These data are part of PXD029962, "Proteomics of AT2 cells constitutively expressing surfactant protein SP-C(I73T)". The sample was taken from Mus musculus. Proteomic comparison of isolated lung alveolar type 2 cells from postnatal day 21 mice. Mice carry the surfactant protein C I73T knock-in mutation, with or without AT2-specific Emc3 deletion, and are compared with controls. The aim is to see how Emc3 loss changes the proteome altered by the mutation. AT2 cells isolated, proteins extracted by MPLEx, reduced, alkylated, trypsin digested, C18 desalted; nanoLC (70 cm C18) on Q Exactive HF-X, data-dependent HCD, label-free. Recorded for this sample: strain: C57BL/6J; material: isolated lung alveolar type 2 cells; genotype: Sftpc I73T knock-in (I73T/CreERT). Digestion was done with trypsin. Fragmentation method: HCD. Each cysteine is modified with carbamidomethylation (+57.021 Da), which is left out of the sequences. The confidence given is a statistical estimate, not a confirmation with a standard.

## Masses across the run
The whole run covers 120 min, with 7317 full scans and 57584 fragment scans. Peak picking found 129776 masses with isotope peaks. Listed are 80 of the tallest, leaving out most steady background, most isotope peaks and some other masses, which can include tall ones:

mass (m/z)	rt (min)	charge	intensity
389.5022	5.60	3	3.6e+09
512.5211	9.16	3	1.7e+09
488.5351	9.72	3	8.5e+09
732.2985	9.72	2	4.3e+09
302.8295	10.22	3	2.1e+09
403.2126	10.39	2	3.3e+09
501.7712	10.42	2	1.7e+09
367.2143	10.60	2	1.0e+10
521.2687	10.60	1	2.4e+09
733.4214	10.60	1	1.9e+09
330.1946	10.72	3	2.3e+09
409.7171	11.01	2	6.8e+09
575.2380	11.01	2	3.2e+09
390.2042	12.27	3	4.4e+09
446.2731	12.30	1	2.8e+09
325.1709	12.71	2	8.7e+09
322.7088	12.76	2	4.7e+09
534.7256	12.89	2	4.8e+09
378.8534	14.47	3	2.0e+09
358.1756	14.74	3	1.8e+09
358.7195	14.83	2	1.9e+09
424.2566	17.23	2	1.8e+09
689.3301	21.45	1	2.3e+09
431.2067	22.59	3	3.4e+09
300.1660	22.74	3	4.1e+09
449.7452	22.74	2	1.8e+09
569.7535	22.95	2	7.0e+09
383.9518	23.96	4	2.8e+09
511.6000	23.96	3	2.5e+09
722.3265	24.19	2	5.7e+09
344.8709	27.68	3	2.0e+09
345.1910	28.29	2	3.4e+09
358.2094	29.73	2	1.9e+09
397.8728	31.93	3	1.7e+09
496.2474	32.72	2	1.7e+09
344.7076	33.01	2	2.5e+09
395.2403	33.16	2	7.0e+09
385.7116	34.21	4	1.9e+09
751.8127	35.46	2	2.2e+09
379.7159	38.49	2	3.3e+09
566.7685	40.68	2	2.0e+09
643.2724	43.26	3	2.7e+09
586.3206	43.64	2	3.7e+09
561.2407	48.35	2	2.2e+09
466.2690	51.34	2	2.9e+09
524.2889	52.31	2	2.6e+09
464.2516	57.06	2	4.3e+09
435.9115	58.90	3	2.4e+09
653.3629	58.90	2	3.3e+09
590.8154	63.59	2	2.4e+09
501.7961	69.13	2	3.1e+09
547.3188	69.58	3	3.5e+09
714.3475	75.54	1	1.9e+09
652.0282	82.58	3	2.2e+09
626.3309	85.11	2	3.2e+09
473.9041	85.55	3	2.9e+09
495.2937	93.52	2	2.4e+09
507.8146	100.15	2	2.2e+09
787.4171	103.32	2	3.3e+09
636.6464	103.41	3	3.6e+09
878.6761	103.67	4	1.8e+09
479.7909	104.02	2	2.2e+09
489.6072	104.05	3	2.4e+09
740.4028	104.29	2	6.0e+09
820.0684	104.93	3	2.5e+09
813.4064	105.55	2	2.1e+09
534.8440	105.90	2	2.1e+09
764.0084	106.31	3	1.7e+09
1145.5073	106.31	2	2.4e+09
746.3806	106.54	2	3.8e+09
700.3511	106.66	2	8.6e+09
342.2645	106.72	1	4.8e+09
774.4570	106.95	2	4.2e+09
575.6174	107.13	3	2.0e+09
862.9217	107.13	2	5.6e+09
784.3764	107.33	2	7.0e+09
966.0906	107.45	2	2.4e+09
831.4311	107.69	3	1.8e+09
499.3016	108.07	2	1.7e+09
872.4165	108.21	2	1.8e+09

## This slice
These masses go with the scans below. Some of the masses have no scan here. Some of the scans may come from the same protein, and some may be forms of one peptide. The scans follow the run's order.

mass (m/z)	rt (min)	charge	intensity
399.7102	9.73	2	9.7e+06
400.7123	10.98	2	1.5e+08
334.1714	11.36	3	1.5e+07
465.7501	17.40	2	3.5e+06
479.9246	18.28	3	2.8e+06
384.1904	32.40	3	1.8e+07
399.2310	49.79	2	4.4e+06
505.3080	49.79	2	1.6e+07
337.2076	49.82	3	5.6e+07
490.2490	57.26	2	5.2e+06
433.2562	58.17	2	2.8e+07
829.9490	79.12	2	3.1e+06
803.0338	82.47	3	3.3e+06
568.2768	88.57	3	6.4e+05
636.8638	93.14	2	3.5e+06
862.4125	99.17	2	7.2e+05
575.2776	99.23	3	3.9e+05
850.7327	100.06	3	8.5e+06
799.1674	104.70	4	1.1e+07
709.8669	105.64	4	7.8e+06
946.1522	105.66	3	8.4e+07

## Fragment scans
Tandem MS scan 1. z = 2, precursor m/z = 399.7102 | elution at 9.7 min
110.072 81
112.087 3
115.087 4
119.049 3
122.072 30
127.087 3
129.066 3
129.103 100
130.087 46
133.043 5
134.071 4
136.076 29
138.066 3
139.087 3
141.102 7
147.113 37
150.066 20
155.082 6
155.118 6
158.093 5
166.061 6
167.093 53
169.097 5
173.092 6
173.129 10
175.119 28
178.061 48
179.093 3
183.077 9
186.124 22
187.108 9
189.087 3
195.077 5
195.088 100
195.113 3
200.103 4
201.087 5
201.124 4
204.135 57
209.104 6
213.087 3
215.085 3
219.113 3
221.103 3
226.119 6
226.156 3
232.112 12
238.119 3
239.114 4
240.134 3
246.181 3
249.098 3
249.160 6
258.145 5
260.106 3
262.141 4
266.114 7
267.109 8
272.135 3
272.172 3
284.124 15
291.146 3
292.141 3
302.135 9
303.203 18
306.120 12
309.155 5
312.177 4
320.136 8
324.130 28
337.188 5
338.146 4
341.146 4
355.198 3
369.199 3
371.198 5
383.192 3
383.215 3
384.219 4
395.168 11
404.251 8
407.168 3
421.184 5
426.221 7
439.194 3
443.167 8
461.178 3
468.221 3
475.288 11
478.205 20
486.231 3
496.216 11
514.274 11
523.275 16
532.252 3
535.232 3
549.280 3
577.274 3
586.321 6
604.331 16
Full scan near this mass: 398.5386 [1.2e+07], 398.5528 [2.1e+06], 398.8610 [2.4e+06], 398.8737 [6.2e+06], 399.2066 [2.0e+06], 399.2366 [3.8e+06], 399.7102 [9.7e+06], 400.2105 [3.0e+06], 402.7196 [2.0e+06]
Marked peaks: 110.072 (immonium H), 129.103 (y1-H2O), 130.087 (y1-NH3), 147.113 (y1), 167.093 (a2), 195.088 (b2), 306.120 (b3-H2O), 324.130 (b3), 395.168 (b4), 404.251 (y3), 475.288 (y4), 586.321 (y5-H2O), 604.331 (y5)
Sequence: HGEAEKK
Confidence in the match: 75%
Protein: Zinc finger CCCH domain-containing protein 15 (Zc3h15, Q3TIV5), if the peptide is right

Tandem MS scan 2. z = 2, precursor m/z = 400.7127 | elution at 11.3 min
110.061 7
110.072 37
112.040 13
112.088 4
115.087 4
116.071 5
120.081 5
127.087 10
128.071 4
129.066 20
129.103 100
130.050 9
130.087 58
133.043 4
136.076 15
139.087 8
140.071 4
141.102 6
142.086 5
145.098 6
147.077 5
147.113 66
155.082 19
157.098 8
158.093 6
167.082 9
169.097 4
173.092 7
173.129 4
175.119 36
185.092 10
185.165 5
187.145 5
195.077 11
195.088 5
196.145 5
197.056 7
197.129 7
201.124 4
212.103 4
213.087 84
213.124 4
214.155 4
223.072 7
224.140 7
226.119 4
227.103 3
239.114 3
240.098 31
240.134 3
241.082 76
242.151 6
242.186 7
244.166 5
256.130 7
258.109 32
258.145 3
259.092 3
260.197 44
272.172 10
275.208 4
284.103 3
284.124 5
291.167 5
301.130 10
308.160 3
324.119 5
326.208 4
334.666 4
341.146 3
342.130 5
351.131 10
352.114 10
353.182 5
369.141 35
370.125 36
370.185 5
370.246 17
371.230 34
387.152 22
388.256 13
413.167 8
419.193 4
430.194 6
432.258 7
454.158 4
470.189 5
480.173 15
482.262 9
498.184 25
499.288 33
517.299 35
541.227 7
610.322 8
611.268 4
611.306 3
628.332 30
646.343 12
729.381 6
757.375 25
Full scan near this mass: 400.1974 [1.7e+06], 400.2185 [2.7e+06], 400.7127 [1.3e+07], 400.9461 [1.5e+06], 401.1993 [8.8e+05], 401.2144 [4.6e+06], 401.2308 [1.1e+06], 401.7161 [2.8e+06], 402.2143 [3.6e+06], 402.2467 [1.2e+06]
Marked peaks: 129.103 (y1-H2O), 130.087 (y1-NH3), 147.113 (y1), 227.103 (b2), 242.186 (y2-H2O), 260.197 (y2), 324.119 (b3-NH3), 341.146 (b3), 470.189 (b4), 541.227 (b5)
Sequence: EPNEALK
Confidence in the match: 90%
Protein: Protein O-mannosyl-transferase TMTC3 (Tmtc3, Q8BRH0)

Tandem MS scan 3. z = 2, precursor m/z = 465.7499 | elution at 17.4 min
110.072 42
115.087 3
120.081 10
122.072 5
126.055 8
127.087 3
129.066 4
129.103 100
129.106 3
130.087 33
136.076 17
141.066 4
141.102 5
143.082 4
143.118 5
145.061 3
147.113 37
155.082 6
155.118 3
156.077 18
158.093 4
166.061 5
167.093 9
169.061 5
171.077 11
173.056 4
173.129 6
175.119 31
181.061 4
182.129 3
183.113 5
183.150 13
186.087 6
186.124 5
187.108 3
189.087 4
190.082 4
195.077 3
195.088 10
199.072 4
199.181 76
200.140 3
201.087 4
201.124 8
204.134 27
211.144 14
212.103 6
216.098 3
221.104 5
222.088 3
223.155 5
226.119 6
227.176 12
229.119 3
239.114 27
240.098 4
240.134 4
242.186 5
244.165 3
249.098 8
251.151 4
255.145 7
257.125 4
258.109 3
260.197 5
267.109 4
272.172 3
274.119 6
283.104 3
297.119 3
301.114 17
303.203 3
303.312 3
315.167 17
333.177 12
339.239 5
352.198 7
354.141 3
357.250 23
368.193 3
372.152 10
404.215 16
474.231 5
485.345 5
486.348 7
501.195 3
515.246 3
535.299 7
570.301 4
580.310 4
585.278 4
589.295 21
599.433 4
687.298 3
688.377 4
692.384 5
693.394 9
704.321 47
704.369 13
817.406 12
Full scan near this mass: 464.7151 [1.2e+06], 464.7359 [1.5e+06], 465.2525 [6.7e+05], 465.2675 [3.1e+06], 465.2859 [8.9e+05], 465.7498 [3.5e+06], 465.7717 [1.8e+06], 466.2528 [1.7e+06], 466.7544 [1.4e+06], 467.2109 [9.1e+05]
Marked peaks: 129.103 (y1-H2O), 130.087 (y1-NH3), 147.113 (y1), 186.124 (y2-H2O), 187.108 (y2-NH3), 199.181 (a2), 204.134 (y2), 227.176 (b2), 240.098 (internal AEG-H2O), 257.125 (internal GQA), 258.109 (internal AEG), 301.114 (internal DGQ), 315.167 (y3-H2O), 333.177 (y3), 372.152 (internal DGQA), 404.215 (y4), 515.246 (y5-NH3), 580.310 (b6-H2O), 589.295 (y6), 687.298 (y7-NH3), 704.321 (y7), 817.406 (y8)
Sequence: LLDGQAEGK
Confidence in the match: 99%
Protein: Sterile alpha motif domain-containing protein 9-like (Samd9l, Q69Z37)

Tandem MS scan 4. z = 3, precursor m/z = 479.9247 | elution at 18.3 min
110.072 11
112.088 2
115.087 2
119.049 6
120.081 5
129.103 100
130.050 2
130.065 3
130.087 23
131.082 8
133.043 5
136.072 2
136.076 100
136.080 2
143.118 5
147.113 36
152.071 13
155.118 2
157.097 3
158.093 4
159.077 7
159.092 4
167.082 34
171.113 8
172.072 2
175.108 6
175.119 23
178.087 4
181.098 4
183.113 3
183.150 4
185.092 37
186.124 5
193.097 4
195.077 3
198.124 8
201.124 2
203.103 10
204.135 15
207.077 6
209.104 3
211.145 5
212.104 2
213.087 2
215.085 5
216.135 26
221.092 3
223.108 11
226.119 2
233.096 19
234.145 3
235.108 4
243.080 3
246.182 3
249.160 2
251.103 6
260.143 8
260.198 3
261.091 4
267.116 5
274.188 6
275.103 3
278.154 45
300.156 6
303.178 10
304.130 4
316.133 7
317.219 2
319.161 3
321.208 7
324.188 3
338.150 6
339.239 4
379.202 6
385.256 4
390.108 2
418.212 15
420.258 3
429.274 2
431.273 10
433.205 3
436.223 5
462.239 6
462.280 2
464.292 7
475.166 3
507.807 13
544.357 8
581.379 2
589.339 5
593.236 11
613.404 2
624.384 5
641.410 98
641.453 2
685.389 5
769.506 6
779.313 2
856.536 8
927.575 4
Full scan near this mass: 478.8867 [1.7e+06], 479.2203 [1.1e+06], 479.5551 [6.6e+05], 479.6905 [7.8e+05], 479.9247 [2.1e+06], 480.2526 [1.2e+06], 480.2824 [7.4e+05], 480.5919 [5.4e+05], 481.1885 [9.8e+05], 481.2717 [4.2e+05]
Marked peaks: 112.088 (immonium R-NH3), 136.076 (immonium Y), 158.093 (y1-NH3), 175.119 (y1), 233.096 (a2), 243.080 (b2-H2O), 261.091 (b2), 303.178 (y3), 321.208 (y6++), 339.239 (internal KPL), 385.256 (y7++), 420.258 (y8-NH3++), 431.273 (y4), 464.292 (y9++), 507.807 (y10++), 544.357 (y5), 589.339 (y11++), 624.384 (y6-NH3), 641.410 (y6), 769.506 (y7), 856.536 (y8), 927.575 (y9)
Sequence: EMYSASKPLKGAR
Confidence in the match: 99%
Protein: Adenosylhomocysteinase (Ahcy, P50247)

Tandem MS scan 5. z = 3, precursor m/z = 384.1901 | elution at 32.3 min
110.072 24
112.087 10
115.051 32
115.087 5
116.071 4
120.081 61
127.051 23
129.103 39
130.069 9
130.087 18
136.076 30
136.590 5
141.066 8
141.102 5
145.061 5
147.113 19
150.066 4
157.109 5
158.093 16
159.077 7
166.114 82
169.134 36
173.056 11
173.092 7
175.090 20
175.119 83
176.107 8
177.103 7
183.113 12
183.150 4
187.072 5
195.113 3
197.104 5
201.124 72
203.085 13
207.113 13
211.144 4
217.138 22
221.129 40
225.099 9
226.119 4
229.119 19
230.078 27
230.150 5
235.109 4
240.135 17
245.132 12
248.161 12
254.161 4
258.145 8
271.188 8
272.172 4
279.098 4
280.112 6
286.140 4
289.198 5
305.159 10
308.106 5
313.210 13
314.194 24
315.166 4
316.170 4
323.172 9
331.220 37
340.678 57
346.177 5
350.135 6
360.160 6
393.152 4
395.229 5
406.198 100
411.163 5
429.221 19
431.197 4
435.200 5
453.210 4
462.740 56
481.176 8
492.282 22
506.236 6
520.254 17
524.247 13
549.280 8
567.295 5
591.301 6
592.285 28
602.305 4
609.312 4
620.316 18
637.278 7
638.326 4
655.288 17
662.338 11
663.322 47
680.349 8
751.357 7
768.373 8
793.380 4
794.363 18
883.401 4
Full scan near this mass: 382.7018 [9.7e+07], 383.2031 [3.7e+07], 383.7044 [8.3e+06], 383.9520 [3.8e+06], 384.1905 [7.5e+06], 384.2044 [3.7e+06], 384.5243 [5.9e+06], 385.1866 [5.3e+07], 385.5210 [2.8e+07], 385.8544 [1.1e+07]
Marked peaks: 112.087 (immonium R-NH3), 136.590 (y2++), 157.109 (y1-H2O), 158.093 (y1-NH3), 175.119 (y1), 254.161 (y2-H2O), 272.172 (y2), 506.236 (y4), 794.363 (y6)
Sequence: NNKKCSM(ox)PR
Confidence in the match: 40%
Protein: Beta-transducin repeat containing protein (Btrc, A0A286YE08), if the peptide is right

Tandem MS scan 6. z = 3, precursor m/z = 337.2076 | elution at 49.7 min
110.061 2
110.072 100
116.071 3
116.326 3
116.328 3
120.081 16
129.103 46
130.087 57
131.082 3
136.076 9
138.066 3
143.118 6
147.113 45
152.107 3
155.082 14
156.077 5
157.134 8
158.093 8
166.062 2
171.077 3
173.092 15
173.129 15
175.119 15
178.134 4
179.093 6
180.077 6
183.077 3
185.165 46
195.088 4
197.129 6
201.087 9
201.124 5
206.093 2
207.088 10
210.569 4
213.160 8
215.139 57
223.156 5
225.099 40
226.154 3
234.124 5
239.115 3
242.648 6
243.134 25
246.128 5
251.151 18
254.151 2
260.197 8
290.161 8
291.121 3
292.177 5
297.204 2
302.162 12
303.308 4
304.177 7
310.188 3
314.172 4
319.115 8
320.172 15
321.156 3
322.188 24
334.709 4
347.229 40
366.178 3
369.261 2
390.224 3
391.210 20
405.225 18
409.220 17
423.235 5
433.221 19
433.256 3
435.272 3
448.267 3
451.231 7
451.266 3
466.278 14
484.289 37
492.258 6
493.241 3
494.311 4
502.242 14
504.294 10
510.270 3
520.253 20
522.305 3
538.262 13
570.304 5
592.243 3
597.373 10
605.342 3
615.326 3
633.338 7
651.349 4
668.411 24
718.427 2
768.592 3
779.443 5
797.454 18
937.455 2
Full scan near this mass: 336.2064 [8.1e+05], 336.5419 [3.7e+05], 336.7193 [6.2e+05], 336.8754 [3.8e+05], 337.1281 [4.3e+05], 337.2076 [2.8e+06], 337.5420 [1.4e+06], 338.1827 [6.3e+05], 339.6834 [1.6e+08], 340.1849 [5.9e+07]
Marked peaks: 110.072 (immonium H), 129.103 (y1-H2O), 130.087 (y1-NH3), 147.113 (y1), 185.165 (a2), 213.160 (b2), 242.648 (y4++), 260.197 (y2), 314.172 (internal LEA), 322.188 (internal ALH), 334.709 (y6++), 347.229 (y3), 390.224 (y7-H2O++), 409.220 (internal ALHS), 451.231 (internal EALH), 451.266 (internal LHSI), 466.278 (y4-H2O), 484.289 (y4), 597.373 (y5), 668.411 (y6), 779.443 (y7-H2O), 797.454 (y7)
Sequence: VLEALHSIK
Confidence in the match: 99%
Protein: Carbonic anhydrase 2 (Ca2, P00920)

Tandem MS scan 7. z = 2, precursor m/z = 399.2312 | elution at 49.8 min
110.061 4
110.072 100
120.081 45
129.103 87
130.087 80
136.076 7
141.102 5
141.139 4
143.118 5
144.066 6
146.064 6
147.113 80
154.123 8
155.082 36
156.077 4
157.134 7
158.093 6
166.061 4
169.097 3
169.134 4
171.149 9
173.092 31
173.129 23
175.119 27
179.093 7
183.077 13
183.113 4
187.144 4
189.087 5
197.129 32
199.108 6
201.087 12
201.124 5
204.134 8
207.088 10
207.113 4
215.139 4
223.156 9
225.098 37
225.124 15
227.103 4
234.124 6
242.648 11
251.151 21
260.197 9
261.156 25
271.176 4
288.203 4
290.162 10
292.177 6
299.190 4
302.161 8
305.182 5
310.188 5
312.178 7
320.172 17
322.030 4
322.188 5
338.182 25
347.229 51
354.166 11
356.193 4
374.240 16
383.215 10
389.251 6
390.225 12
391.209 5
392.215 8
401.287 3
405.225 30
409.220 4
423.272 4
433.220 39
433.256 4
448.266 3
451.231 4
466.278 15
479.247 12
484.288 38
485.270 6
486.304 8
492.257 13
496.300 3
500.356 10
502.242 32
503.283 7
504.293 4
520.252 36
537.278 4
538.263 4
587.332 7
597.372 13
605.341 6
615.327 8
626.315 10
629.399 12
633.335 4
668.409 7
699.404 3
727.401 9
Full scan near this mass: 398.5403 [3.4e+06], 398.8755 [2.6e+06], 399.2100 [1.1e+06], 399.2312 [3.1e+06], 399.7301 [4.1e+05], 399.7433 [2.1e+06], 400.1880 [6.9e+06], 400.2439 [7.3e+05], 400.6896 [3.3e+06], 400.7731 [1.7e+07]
Compared with scan 6, the neutral mass is about 212.15 Da lighter. The two peak together, so the shorter may have broken off the longer in the ion source. The peaks in common include scan 6's y1, y2, y3, y4, y4++, y5 and y6.
Marked peaks: 110.072 (immonium H), 129.103 (y1-H2O), 130.087 (y1-NH3), 147.113 (y1), 173.092 (a2), 183.077 (b2-H2O), 201.087 (b2), 242.648 (y4++), 260.197 (y2), 299.190 (y5++), 320.172 (internal LHS-H2O), 322.188 (internal ALH), 338.182 (internal LHS), 347.229 (y3), 390.225 (p-H2O++), 409.220 (internal ALHS), 433.220 (b4-H2O), 451.231 (b4), 466.278 (y4-H2O), 484.288 (y4), 520.252 (b5-H2O), 538.263 (b5), 597.372 (y5), 633.335 (b6-H2O), 668.409 (y6)
Sequence: EALHSIK
Confidence in the match: 99%
Protein: Carbonic anhydrase 2 (Ca2, P00920)

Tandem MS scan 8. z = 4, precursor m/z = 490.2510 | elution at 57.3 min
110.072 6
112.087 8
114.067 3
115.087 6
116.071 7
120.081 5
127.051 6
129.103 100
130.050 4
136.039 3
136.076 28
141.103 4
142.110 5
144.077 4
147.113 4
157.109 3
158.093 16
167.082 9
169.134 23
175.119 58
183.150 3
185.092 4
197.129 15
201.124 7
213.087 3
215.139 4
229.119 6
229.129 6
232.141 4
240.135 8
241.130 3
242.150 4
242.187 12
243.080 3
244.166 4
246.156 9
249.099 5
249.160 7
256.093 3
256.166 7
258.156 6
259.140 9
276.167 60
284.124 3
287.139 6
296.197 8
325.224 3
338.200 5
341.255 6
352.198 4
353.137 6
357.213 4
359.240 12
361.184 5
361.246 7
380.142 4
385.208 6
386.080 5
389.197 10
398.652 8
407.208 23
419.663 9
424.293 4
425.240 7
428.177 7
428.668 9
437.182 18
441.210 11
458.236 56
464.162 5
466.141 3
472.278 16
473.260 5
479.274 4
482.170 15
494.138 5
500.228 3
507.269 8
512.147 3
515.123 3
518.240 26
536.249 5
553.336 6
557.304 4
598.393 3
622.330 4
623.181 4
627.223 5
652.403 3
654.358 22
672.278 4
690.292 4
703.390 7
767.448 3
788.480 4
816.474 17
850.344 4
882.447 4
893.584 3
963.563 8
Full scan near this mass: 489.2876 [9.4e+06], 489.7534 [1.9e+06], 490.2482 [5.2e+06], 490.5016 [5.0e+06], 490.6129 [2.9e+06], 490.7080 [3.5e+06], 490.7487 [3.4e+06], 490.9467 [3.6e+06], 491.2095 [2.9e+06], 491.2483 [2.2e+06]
Marked peaks: 112.087 (immonium R-NH3), 157.109 (y1-H2O), 158.093 (y1-NH3), 175.119 (y1), 242.187 (b2), 258.156 (y2-H2O), 259.140 (y2-NH3), 276.167 (y2), 296.197 (internal PVV), 325.224 (internal KPV), 341.255 (b3), 357.213 (internal KVE), 389.197 (y3-H2O), 407.208 (y3), 424.293 (internal KPVV), 425.240 (internal PVVE), 500.228 (y4-H2O), 518.240 (y4), 598.393 (b5), 654.358 (b12-H2O++), 672.278 (y6-H2O), 690.292 (y6), 893.584 (b8)
Sequence: IKVEKPVVEMDGDE(-h2o)MTR
Confidence in the match: 35%
Lower-ranked matches: IKVEKPVVEMDGD(-h2o)EMTR (25%); IKVEKPVVEMD(-h2o)GDEMTR (10%); IKVEKPVVEMDGDEMT(-h2o)R (10%)
Positional isomers that this scan does not fully resolve.
Protein: Isocitrate dehydrogenase [NADP], mitochondrial (Idh2, P54071), if the peptide is right

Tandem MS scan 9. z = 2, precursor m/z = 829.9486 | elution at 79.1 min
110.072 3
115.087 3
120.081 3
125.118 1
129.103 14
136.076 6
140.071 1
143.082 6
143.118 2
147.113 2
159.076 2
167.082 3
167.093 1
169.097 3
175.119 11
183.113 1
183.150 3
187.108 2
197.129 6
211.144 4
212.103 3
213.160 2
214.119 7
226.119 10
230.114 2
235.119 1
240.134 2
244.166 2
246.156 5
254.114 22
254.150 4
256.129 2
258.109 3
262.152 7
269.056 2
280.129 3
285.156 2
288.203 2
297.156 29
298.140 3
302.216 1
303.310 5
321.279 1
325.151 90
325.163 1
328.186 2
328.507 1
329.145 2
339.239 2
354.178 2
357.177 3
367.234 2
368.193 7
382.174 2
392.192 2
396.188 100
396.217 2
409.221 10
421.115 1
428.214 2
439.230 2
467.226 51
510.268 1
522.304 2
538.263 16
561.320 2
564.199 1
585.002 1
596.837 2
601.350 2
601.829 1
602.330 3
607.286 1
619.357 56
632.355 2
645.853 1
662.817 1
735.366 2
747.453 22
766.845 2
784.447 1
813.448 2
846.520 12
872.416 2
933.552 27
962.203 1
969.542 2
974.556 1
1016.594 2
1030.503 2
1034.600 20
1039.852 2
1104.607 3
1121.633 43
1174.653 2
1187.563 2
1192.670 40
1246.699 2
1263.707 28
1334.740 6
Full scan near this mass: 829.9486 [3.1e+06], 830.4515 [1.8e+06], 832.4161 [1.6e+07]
Marked peaks: 115.087 (internal AA-CO), 120.081 (immonium F), 143.082 (internal AA), 159.076 (internal AS), 169.097 (internal SV-H2O), 175.119 (y1), 183.150 (internal PI-CO), 187.108 (internal SV), 211.144 (internal PI), 212.103 (internal AAS-H2O), 214.119 (internal AAA), 226.119 (a3), 230.114 (internal AAS), 254.114 (b3), 262.152 (y2), 285.156 (internal AAAA), 297.156 (a4), 325.151 (b4), 339.239 (internal KPI), 368.193 (a5), 392.192 (y3-NH3), 396.188 (b5), 409.221 (y3), 439.230 (a6), 467.226 (b6), 510.268 (a7), 522.304 (y4), 538.263 (b7), 561.320 (y10++), 596.837 (y11++), 601.350 (y5-H2O), 602.330 (y5-NH3), 607.286 (b8-H2O), 619.357 (y5), 632.355 (y12++), 747.453 (y6), 846.520 (y7), 933.552 (y8), 1016.594 (y9-H2O), 1034.600 (y9), 1104.607 (y10-NH3), 1121.633 (y10), 1174.653 (y11-H2O), 1192.670 (y11), 1263.707 (y12), 1334.740 (y13)
Sequence: (pyro)-QAAAAAASTSVKPIFSR
Confidence in the match: 99%
Protein: NADH dehydrogenase [ubiquinone] 1 alpha subcomplex subunit 6 (Ndufa6, Q9CQZ5)

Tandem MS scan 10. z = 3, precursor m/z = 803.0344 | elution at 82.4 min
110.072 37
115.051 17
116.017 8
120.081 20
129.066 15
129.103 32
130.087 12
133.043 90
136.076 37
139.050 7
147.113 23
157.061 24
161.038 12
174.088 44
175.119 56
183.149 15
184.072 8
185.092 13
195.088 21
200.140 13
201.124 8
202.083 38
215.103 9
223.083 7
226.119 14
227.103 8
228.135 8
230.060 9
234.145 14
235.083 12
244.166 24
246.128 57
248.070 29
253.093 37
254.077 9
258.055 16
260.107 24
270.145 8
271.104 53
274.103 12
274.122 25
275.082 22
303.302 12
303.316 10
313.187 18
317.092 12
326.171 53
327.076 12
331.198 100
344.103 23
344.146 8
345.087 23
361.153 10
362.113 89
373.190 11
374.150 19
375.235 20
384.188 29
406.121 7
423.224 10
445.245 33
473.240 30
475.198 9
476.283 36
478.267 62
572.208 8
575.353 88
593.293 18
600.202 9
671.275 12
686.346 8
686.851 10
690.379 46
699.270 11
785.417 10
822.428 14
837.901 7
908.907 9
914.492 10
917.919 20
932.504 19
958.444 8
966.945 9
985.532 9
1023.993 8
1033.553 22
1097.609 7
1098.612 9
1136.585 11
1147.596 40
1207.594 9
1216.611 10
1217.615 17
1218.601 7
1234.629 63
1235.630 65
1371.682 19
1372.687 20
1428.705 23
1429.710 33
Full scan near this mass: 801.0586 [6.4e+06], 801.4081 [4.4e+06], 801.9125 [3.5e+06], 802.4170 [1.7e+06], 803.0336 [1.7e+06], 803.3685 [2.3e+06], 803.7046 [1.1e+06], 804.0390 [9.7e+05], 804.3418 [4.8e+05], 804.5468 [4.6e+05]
Marked peaks: 110.072 (immonium H), 133.043 (immonium C(cam)), 174.088 (a2), 175.119 (y1), 184.072 (b2-H2O), 202.083 (b2), 344.103 (b3-H2O), 345.087 (b3-NH3), 361.153 (internal SCI), 362.113 (b3), 373.190 (internal CIV), 374.150 (internal VCN), 375.235 (y3), 406.121 (internal CNM), 475.198 (b4), 476.283 (y4), 575.353 (y5), 686.346 (y12++), 686.851 (y12++ isotope), 690.379 (y6), 908.907 (y16-NH3++), 914.492 (y8-H2O), 932.504 (y8), 958.444 (y17-NH3++), 966.945 (y17++), 1033.553 (y9), 1147.596 (y10), 1216.611 (y11-H2O), 1234.629 (y11), 1235.630 (y11 isotope), 1371.682 (y12), 1372.687 (y12 isotope), 1428.705 (y13), 1429.710 (y13 isotope)
Sequence: NSCIVCNMGHSNTEIDVTSLR
Confidence in the match: 99%
Protein: S-adenosylhomocysteine hydrolase-like protein 1 (Ahcyl1, Q80SW1)

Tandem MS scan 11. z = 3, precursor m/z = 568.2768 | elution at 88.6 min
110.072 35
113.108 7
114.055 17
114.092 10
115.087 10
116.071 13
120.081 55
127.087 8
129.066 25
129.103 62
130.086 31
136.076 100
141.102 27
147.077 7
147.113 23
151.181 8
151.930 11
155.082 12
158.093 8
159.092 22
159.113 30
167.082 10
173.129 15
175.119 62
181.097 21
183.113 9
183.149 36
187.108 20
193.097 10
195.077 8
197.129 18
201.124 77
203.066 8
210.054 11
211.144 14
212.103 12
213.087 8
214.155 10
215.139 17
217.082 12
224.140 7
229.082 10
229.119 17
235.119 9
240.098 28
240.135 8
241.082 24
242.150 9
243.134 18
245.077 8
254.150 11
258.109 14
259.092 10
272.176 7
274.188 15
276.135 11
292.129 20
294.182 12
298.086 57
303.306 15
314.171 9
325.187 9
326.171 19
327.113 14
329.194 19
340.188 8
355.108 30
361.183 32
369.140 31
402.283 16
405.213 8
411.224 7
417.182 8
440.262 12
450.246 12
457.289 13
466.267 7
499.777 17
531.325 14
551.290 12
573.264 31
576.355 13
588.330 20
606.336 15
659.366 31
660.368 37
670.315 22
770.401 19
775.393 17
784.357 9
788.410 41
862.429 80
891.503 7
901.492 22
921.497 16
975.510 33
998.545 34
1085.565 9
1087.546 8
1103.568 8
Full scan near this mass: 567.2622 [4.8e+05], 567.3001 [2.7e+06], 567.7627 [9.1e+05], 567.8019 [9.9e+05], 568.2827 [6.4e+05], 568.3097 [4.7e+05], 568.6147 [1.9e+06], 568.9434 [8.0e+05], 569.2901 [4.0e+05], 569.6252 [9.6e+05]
Marked peaks: 114.055 (b1), 158.093 (y1-NH3), 175.119 (y1), 229.082 (b2), 274.188 (y2), 314.171 (a3), 402.283 (y3), 531.325 (y4), 660.368 (y5), 775.393 (y6), 862.429 (y7), 975.510 (y8), 1085.565 (y9-H2O), 1103.568 (y9)
Sequence: (ac)-ADLEEQLSDEEKVR
Confidence in the match: 99%
Protein: F-actin-capping protein subunit alpha-2 (Capza2, P47754)

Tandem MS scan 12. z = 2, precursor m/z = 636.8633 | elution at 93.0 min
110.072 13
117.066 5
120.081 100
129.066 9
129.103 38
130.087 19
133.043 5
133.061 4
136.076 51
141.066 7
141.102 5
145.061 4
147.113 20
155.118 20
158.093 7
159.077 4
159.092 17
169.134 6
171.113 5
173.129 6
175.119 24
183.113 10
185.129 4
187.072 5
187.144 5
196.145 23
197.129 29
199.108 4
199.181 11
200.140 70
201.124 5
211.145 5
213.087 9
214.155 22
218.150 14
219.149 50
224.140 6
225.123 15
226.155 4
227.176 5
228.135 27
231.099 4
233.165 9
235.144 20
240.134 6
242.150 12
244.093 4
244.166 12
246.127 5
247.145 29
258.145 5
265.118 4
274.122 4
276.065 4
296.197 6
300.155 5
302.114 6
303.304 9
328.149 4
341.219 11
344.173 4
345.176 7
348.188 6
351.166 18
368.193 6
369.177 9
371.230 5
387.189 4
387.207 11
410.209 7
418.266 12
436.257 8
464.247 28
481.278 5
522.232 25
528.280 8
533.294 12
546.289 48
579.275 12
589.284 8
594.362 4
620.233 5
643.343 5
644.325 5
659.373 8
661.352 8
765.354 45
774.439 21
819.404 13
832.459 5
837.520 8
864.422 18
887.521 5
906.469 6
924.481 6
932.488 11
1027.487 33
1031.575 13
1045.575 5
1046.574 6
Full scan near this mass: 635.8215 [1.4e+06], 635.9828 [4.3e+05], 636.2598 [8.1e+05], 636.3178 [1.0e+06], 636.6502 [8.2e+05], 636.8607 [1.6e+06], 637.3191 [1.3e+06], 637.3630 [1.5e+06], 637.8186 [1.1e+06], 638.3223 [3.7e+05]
Marked peaks: 129.103 (y1-H2O), 130.087 (y1-NH3), 147.113 (y1), 200.140 (y2-H2O), 201.124 (y2-NH3), 214.155 (a2), 218.150 (y2), 224.140 (b2-H2O), 225.123 (b2-NH3), 242.150 (b2), 368.193 (b4-H2O), 369.177 (b4-NH3), 418.266 (y4), 481.278 (b5-H2O), 533.294 (y5), 594.362 (b6-H2O), 643.343 (y6-H2O), 644.325 (y6-NH3), 661.352 (y6), 774.439 (y7), 887.521 (y8), 924.481 (b9-H2O), 1031.575 (y10)
Sequence: QLGSILQDSLAK
Confidence in the match: 99%
Protein: Pericentriolar material 1 protein (Pcm1, Q9R0L6)

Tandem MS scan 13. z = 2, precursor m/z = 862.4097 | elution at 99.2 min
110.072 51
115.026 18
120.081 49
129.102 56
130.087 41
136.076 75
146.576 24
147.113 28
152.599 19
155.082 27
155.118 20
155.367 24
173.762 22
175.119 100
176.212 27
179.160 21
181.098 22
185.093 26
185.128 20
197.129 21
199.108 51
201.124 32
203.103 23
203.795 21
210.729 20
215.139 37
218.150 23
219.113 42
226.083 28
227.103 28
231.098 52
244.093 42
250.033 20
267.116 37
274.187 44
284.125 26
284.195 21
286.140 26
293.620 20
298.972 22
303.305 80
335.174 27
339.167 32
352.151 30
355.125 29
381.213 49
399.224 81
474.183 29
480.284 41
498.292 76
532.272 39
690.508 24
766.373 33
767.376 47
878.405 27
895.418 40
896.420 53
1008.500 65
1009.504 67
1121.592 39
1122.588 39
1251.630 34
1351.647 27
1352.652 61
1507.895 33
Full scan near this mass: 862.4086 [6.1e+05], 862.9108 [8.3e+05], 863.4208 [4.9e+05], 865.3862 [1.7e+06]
Marked peaks: 136.076 (immonium Y), 175.119 (y1), 203.103 (a2), 231.098 (b2), 274.187 (y2), 474.183 (b4), 532.272 (y4), 766.373 (y6), 895.418 (y7), 1008.500 (y8), 1009.504 (y8 isotope), 1121.592 (y9), 1122.588 (y9 isotope)
Sequence: TENEELLEAYEEVR
Confidence in the match: 99%
Protein: Thyroid hormone receptor interactor 11 (Trip11, B2RY51)

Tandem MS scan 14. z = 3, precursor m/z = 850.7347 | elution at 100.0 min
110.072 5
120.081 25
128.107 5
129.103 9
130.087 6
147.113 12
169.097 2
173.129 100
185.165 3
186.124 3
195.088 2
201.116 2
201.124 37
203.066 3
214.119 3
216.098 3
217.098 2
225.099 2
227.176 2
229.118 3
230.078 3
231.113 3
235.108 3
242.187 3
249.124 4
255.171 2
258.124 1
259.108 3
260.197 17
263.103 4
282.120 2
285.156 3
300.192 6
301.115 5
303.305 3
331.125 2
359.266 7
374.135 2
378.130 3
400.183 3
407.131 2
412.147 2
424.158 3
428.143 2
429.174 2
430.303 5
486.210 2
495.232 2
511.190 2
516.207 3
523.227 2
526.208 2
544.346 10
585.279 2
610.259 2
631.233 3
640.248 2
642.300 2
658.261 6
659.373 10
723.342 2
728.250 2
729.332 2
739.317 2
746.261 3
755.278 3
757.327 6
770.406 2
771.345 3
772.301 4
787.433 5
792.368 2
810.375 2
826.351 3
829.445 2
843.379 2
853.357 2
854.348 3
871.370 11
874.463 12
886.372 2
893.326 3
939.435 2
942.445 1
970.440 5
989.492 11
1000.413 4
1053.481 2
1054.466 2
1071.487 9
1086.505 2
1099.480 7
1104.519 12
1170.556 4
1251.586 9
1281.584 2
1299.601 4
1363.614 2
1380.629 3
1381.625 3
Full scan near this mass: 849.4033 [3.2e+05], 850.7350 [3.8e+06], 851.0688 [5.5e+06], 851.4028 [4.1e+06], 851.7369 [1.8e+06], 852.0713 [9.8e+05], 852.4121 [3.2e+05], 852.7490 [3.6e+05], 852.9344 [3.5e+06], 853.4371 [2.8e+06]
Marked peaks: 110.072 (immonium H), 120.081 (immonium F), 129.103 (y1-H2O), 130.087 (y1-NH3), 147.113 (y1), 173.129 (a2), 186.124 (internal VN-CO), 195.088 (internal GH), 201.124 (b2), 203.066 (internal DS), 214.119 (internal VN), 216.098 (internal SQ), 217.098 (internal SF-H2O), 225.099 (internal HS), 229.118 (internal VE), 230.078 (internal NN(deam)), 235.108 (internal SF), 242.187 (y2-H2O), 260.197 (y2), 263.103 (internal FD), 282.120 (internal GHS), 285.156 (internal NAV), 300.192 (b3), 301.115 (internal DNA), 331.125 (internal DSQ), 359.266 (y3), 378.130 (internal FDD), 400.183 (internal DNAV), 424.158 (internal NN(deam)GH), 429.174 (internal QDNA), 430.303 (y4), 486.210 (internal HSFN), 544.346 (y5), 659.373 (y6), 723.342 (b7), 770.406 (y7-NH3), 787.433 (y7), 792.368 (b8-H2O), 810.375 (b8), 874.463 (y8), 939.435 (b9-H2O), 989.492 (y9), 1053.481 (b10-H2O), 1054.466 (b10-NH3), 1071.487 (b10), 1086.505 (y10-H2O), 1104.519 (y10), 1170.556 (b11), 1251.586 (y11), 1281.584 (b12-H2O), 1299.601 (b12), 1363.614 (y12-NH3), 1380.629 (y12), 1381.625 (y12 isotope)
Sequence: SIVNN(deam)GHSFNVEFDDSQDNAVLK
Confidence in the match: 80%
Lower-ranked matches: SIVN(deam)NGHSFNVEFDDSQDNAVLK (15%)
Positional isomers that this scan does not fully resolve.
Protein: Carbonic anhydrase 2 (Ca2, P00920)

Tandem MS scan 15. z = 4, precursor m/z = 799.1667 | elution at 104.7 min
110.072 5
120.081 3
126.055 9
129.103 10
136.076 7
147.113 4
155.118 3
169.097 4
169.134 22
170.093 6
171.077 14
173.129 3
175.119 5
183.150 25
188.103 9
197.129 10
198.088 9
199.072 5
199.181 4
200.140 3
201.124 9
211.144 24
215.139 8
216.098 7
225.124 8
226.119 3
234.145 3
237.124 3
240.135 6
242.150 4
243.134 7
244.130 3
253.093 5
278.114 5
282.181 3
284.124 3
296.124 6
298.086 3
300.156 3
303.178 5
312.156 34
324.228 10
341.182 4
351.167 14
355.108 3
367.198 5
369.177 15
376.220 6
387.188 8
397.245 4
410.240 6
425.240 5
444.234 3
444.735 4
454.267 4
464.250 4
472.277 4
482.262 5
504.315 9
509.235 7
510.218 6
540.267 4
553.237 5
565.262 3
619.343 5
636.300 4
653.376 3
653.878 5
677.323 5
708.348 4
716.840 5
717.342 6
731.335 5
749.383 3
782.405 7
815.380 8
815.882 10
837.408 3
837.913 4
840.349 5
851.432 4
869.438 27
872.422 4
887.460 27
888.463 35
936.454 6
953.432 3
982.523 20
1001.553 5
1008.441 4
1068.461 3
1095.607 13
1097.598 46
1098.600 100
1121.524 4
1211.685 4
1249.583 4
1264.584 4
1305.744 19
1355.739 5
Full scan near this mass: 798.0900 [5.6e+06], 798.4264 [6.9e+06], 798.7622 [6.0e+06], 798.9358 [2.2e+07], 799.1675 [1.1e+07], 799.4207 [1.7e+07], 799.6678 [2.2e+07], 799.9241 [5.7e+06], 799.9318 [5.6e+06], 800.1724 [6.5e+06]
Marked peaks: 110.072 (immonium H), 129.103 (y1-H2O), 136.076 (immonium Y), 147.113 (y1), 188.103 (a2), 198.088 (b2-H2O), 199.072 (b2-NH3), 216.098 (b2), 226.119 (internal ATA-H2O), 234.145 (y2), 244.130 (internal ATA), 282.181 (internal PAL), 284.124 (internal DPA), 296.124 (b3-NH3), 312.156 (internal PVD), 324.228 (internal PLL), 376.220 (y4), 410.240 (internal PALQ), 425.240 (internal PVDI), 504.315 (y5), 509.235 (b5-H2O), 510.218 (b5-NH3), 540.267 (internal PVDID), 619.343 (y6), 653.376 (y12++), 653.878 (y12++ isotope), 731.335 (b14-H2O++), 782.405 (y7), 815.380 (b16-H2O++), 815.882 (b16-H2O++ isotope), 851.432 (y8-H2O), 869.438 (y8), 872.422 (b17-NH3++), 982.523 (y9), 1095.607 (y10), 1305.744 (y12)
Sequence: QSPVDIDTATAQHDPALQPLLISYDKAASK
Confidence in the match: 90%
Protein: Carbonic anhydrase 2 (Ca2, P00920)

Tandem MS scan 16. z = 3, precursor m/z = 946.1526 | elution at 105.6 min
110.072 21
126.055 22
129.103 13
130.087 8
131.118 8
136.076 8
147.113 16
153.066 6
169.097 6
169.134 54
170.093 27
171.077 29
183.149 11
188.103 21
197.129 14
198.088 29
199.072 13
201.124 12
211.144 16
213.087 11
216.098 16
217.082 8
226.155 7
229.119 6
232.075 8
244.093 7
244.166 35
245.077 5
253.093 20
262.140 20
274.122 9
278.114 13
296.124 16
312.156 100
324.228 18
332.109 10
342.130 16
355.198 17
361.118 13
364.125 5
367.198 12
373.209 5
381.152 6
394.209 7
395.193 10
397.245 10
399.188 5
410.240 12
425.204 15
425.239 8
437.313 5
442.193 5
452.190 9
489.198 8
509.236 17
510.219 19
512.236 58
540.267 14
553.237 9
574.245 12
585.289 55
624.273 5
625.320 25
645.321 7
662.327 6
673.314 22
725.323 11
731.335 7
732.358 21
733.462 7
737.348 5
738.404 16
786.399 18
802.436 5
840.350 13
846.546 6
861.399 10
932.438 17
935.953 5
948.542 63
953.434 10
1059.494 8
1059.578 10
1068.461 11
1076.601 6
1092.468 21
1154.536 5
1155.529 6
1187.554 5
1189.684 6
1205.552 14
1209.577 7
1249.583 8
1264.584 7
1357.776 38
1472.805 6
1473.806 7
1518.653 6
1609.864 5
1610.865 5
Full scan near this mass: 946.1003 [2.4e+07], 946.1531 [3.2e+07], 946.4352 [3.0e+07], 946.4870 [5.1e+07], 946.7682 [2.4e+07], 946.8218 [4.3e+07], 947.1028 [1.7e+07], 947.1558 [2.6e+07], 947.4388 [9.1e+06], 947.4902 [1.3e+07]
Compared with scan 15, this peptide measures about 357.20 Da lighter. Recurring here: scan 15's b2 and y1. Moved by the same mass: that scan's y6 to 262.140 (y2 here), y7 to 425.204 (y3 here), y8 to 512.236 (y4 here), y9 to 625.320 (y5 here), y10 to 738.404 (y6 here).
Marked peaks: 110.072 (immonium H), 129.103 (y1-H2O), 130.087 (y1-NH3), 136.076 (immonium Y), 147.113 (y1), 188.103 (a2), 198.088 (b2-H2O), 199.072 (b2-NH3), 216.098 (b2), 262.140 (y2), 296.124 (b3-NH3), 312.156 (internal PVD), 324.228 (internal PLL), 381.152 (internal QHD), 394.209 (b4-H2O), 395.193 (b4-NH3), 399.188 (internal SPVD), 410.240 (internal PALQ), 425.204 (y3), 425.239 (internal PVDI), 437.313 (internal PLLI), 452.190 (internal AQHD), 509.236 (b5-H2O), 510.219 (b5-NH3), 512.236 (y4), 540.267 (internal PVDID), 625.320 (y5), 731.335 (b14-H2O++), 737.348 (b7-H2O), 738.404 (y6), 935.953 (b18-H2O++), 948.542 (y8), 1059.578 (y9-NH3), 1076.601 (y9), 1189.684 (y10), 1209.577 (b12-H2O), 1357.776 (y12), 1472.805 (y13), 1473.806 (y13 isotope), 1609.864 (y14), 1610.865 (y14 isotope)
Sequence: QSPVDIDTATAQHDPALQPLLISYDK
Confidence in the match: 99%
Protein: Carbonic anhydrase 2 (Ca2, P00920)
Probably mixed in: LCYHVLGTDQSEDILCAEFPDEPK/3 at m/z 946.10, with 244.166 (y2), 274.122 (b2), 373.209 (y3), 574.245 (b4), 585.289 (y5), 673.314 (b5), 732.358 (y6), 786.399 (b6), 861.399 (y7), 932.438 (y8), 1059.494 (b9), 1092.468 (y9), 1187.554 (b10), 1205.552 (y10), 1518.653 (b13)

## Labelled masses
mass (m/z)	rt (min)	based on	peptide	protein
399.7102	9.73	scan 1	HGEAEKK (uncertain)	Zc3h15, if the peptide is right
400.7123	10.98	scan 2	EPNEALK	Tmtc3
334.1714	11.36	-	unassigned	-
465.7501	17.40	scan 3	LLDGQAEGK	Samd9l
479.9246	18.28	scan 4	EMYSASKPLKGAR	Ahcy
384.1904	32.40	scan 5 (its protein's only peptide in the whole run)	NNKKCSM(ox)PR (only a guess)	Btrc, if the peptide is right (rests on one peptide)
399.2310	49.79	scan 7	EALHSIK	Ca2
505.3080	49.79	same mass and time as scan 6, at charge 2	VLEALHSIK	Ca2
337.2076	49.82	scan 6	VLEALHSIK	Ca2
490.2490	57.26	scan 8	IKVEKPVVEMDGDE(-h2o)MTR (only a guess)	Idh2, if the peptide is right
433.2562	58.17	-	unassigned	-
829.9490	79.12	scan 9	(pyro)-QAAAAAASTSVKPIFSR	Ndufa6
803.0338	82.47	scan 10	NSCIVCNMGHSNTEIDVTSLR	Ahcyl1
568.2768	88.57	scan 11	(ac)-ADLEEQLSDEEKVR	Capza2
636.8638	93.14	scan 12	QLGSILQDSLAK	Pcm1
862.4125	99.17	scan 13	TENEELLEAYEEVR	Trip11
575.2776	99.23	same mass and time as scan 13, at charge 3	TENEELLEAYEEVR	Trip11
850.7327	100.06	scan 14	SIVNN(deam)GHSFNVEFDDSQDNAVLK (site uncertain)	Ca2
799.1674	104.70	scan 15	QSPVDIDTATAQHDPALQPLLISYDKAASK	Ca2
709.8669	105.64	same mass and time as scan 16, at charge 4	QSPVDIDTATAQHDPALQPLLISYDK	Ca2
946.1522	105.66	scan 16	QSPVDIDTATAQHDPALQPLLISYDK	Ca2

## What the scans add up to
- Scans 6, 7, 14, 15 and 16: 5 peptides of Carbonic anhydrase 2 (Ca2, P00920). These scans cover residues 28-80 and 159-167 of its 260 residues.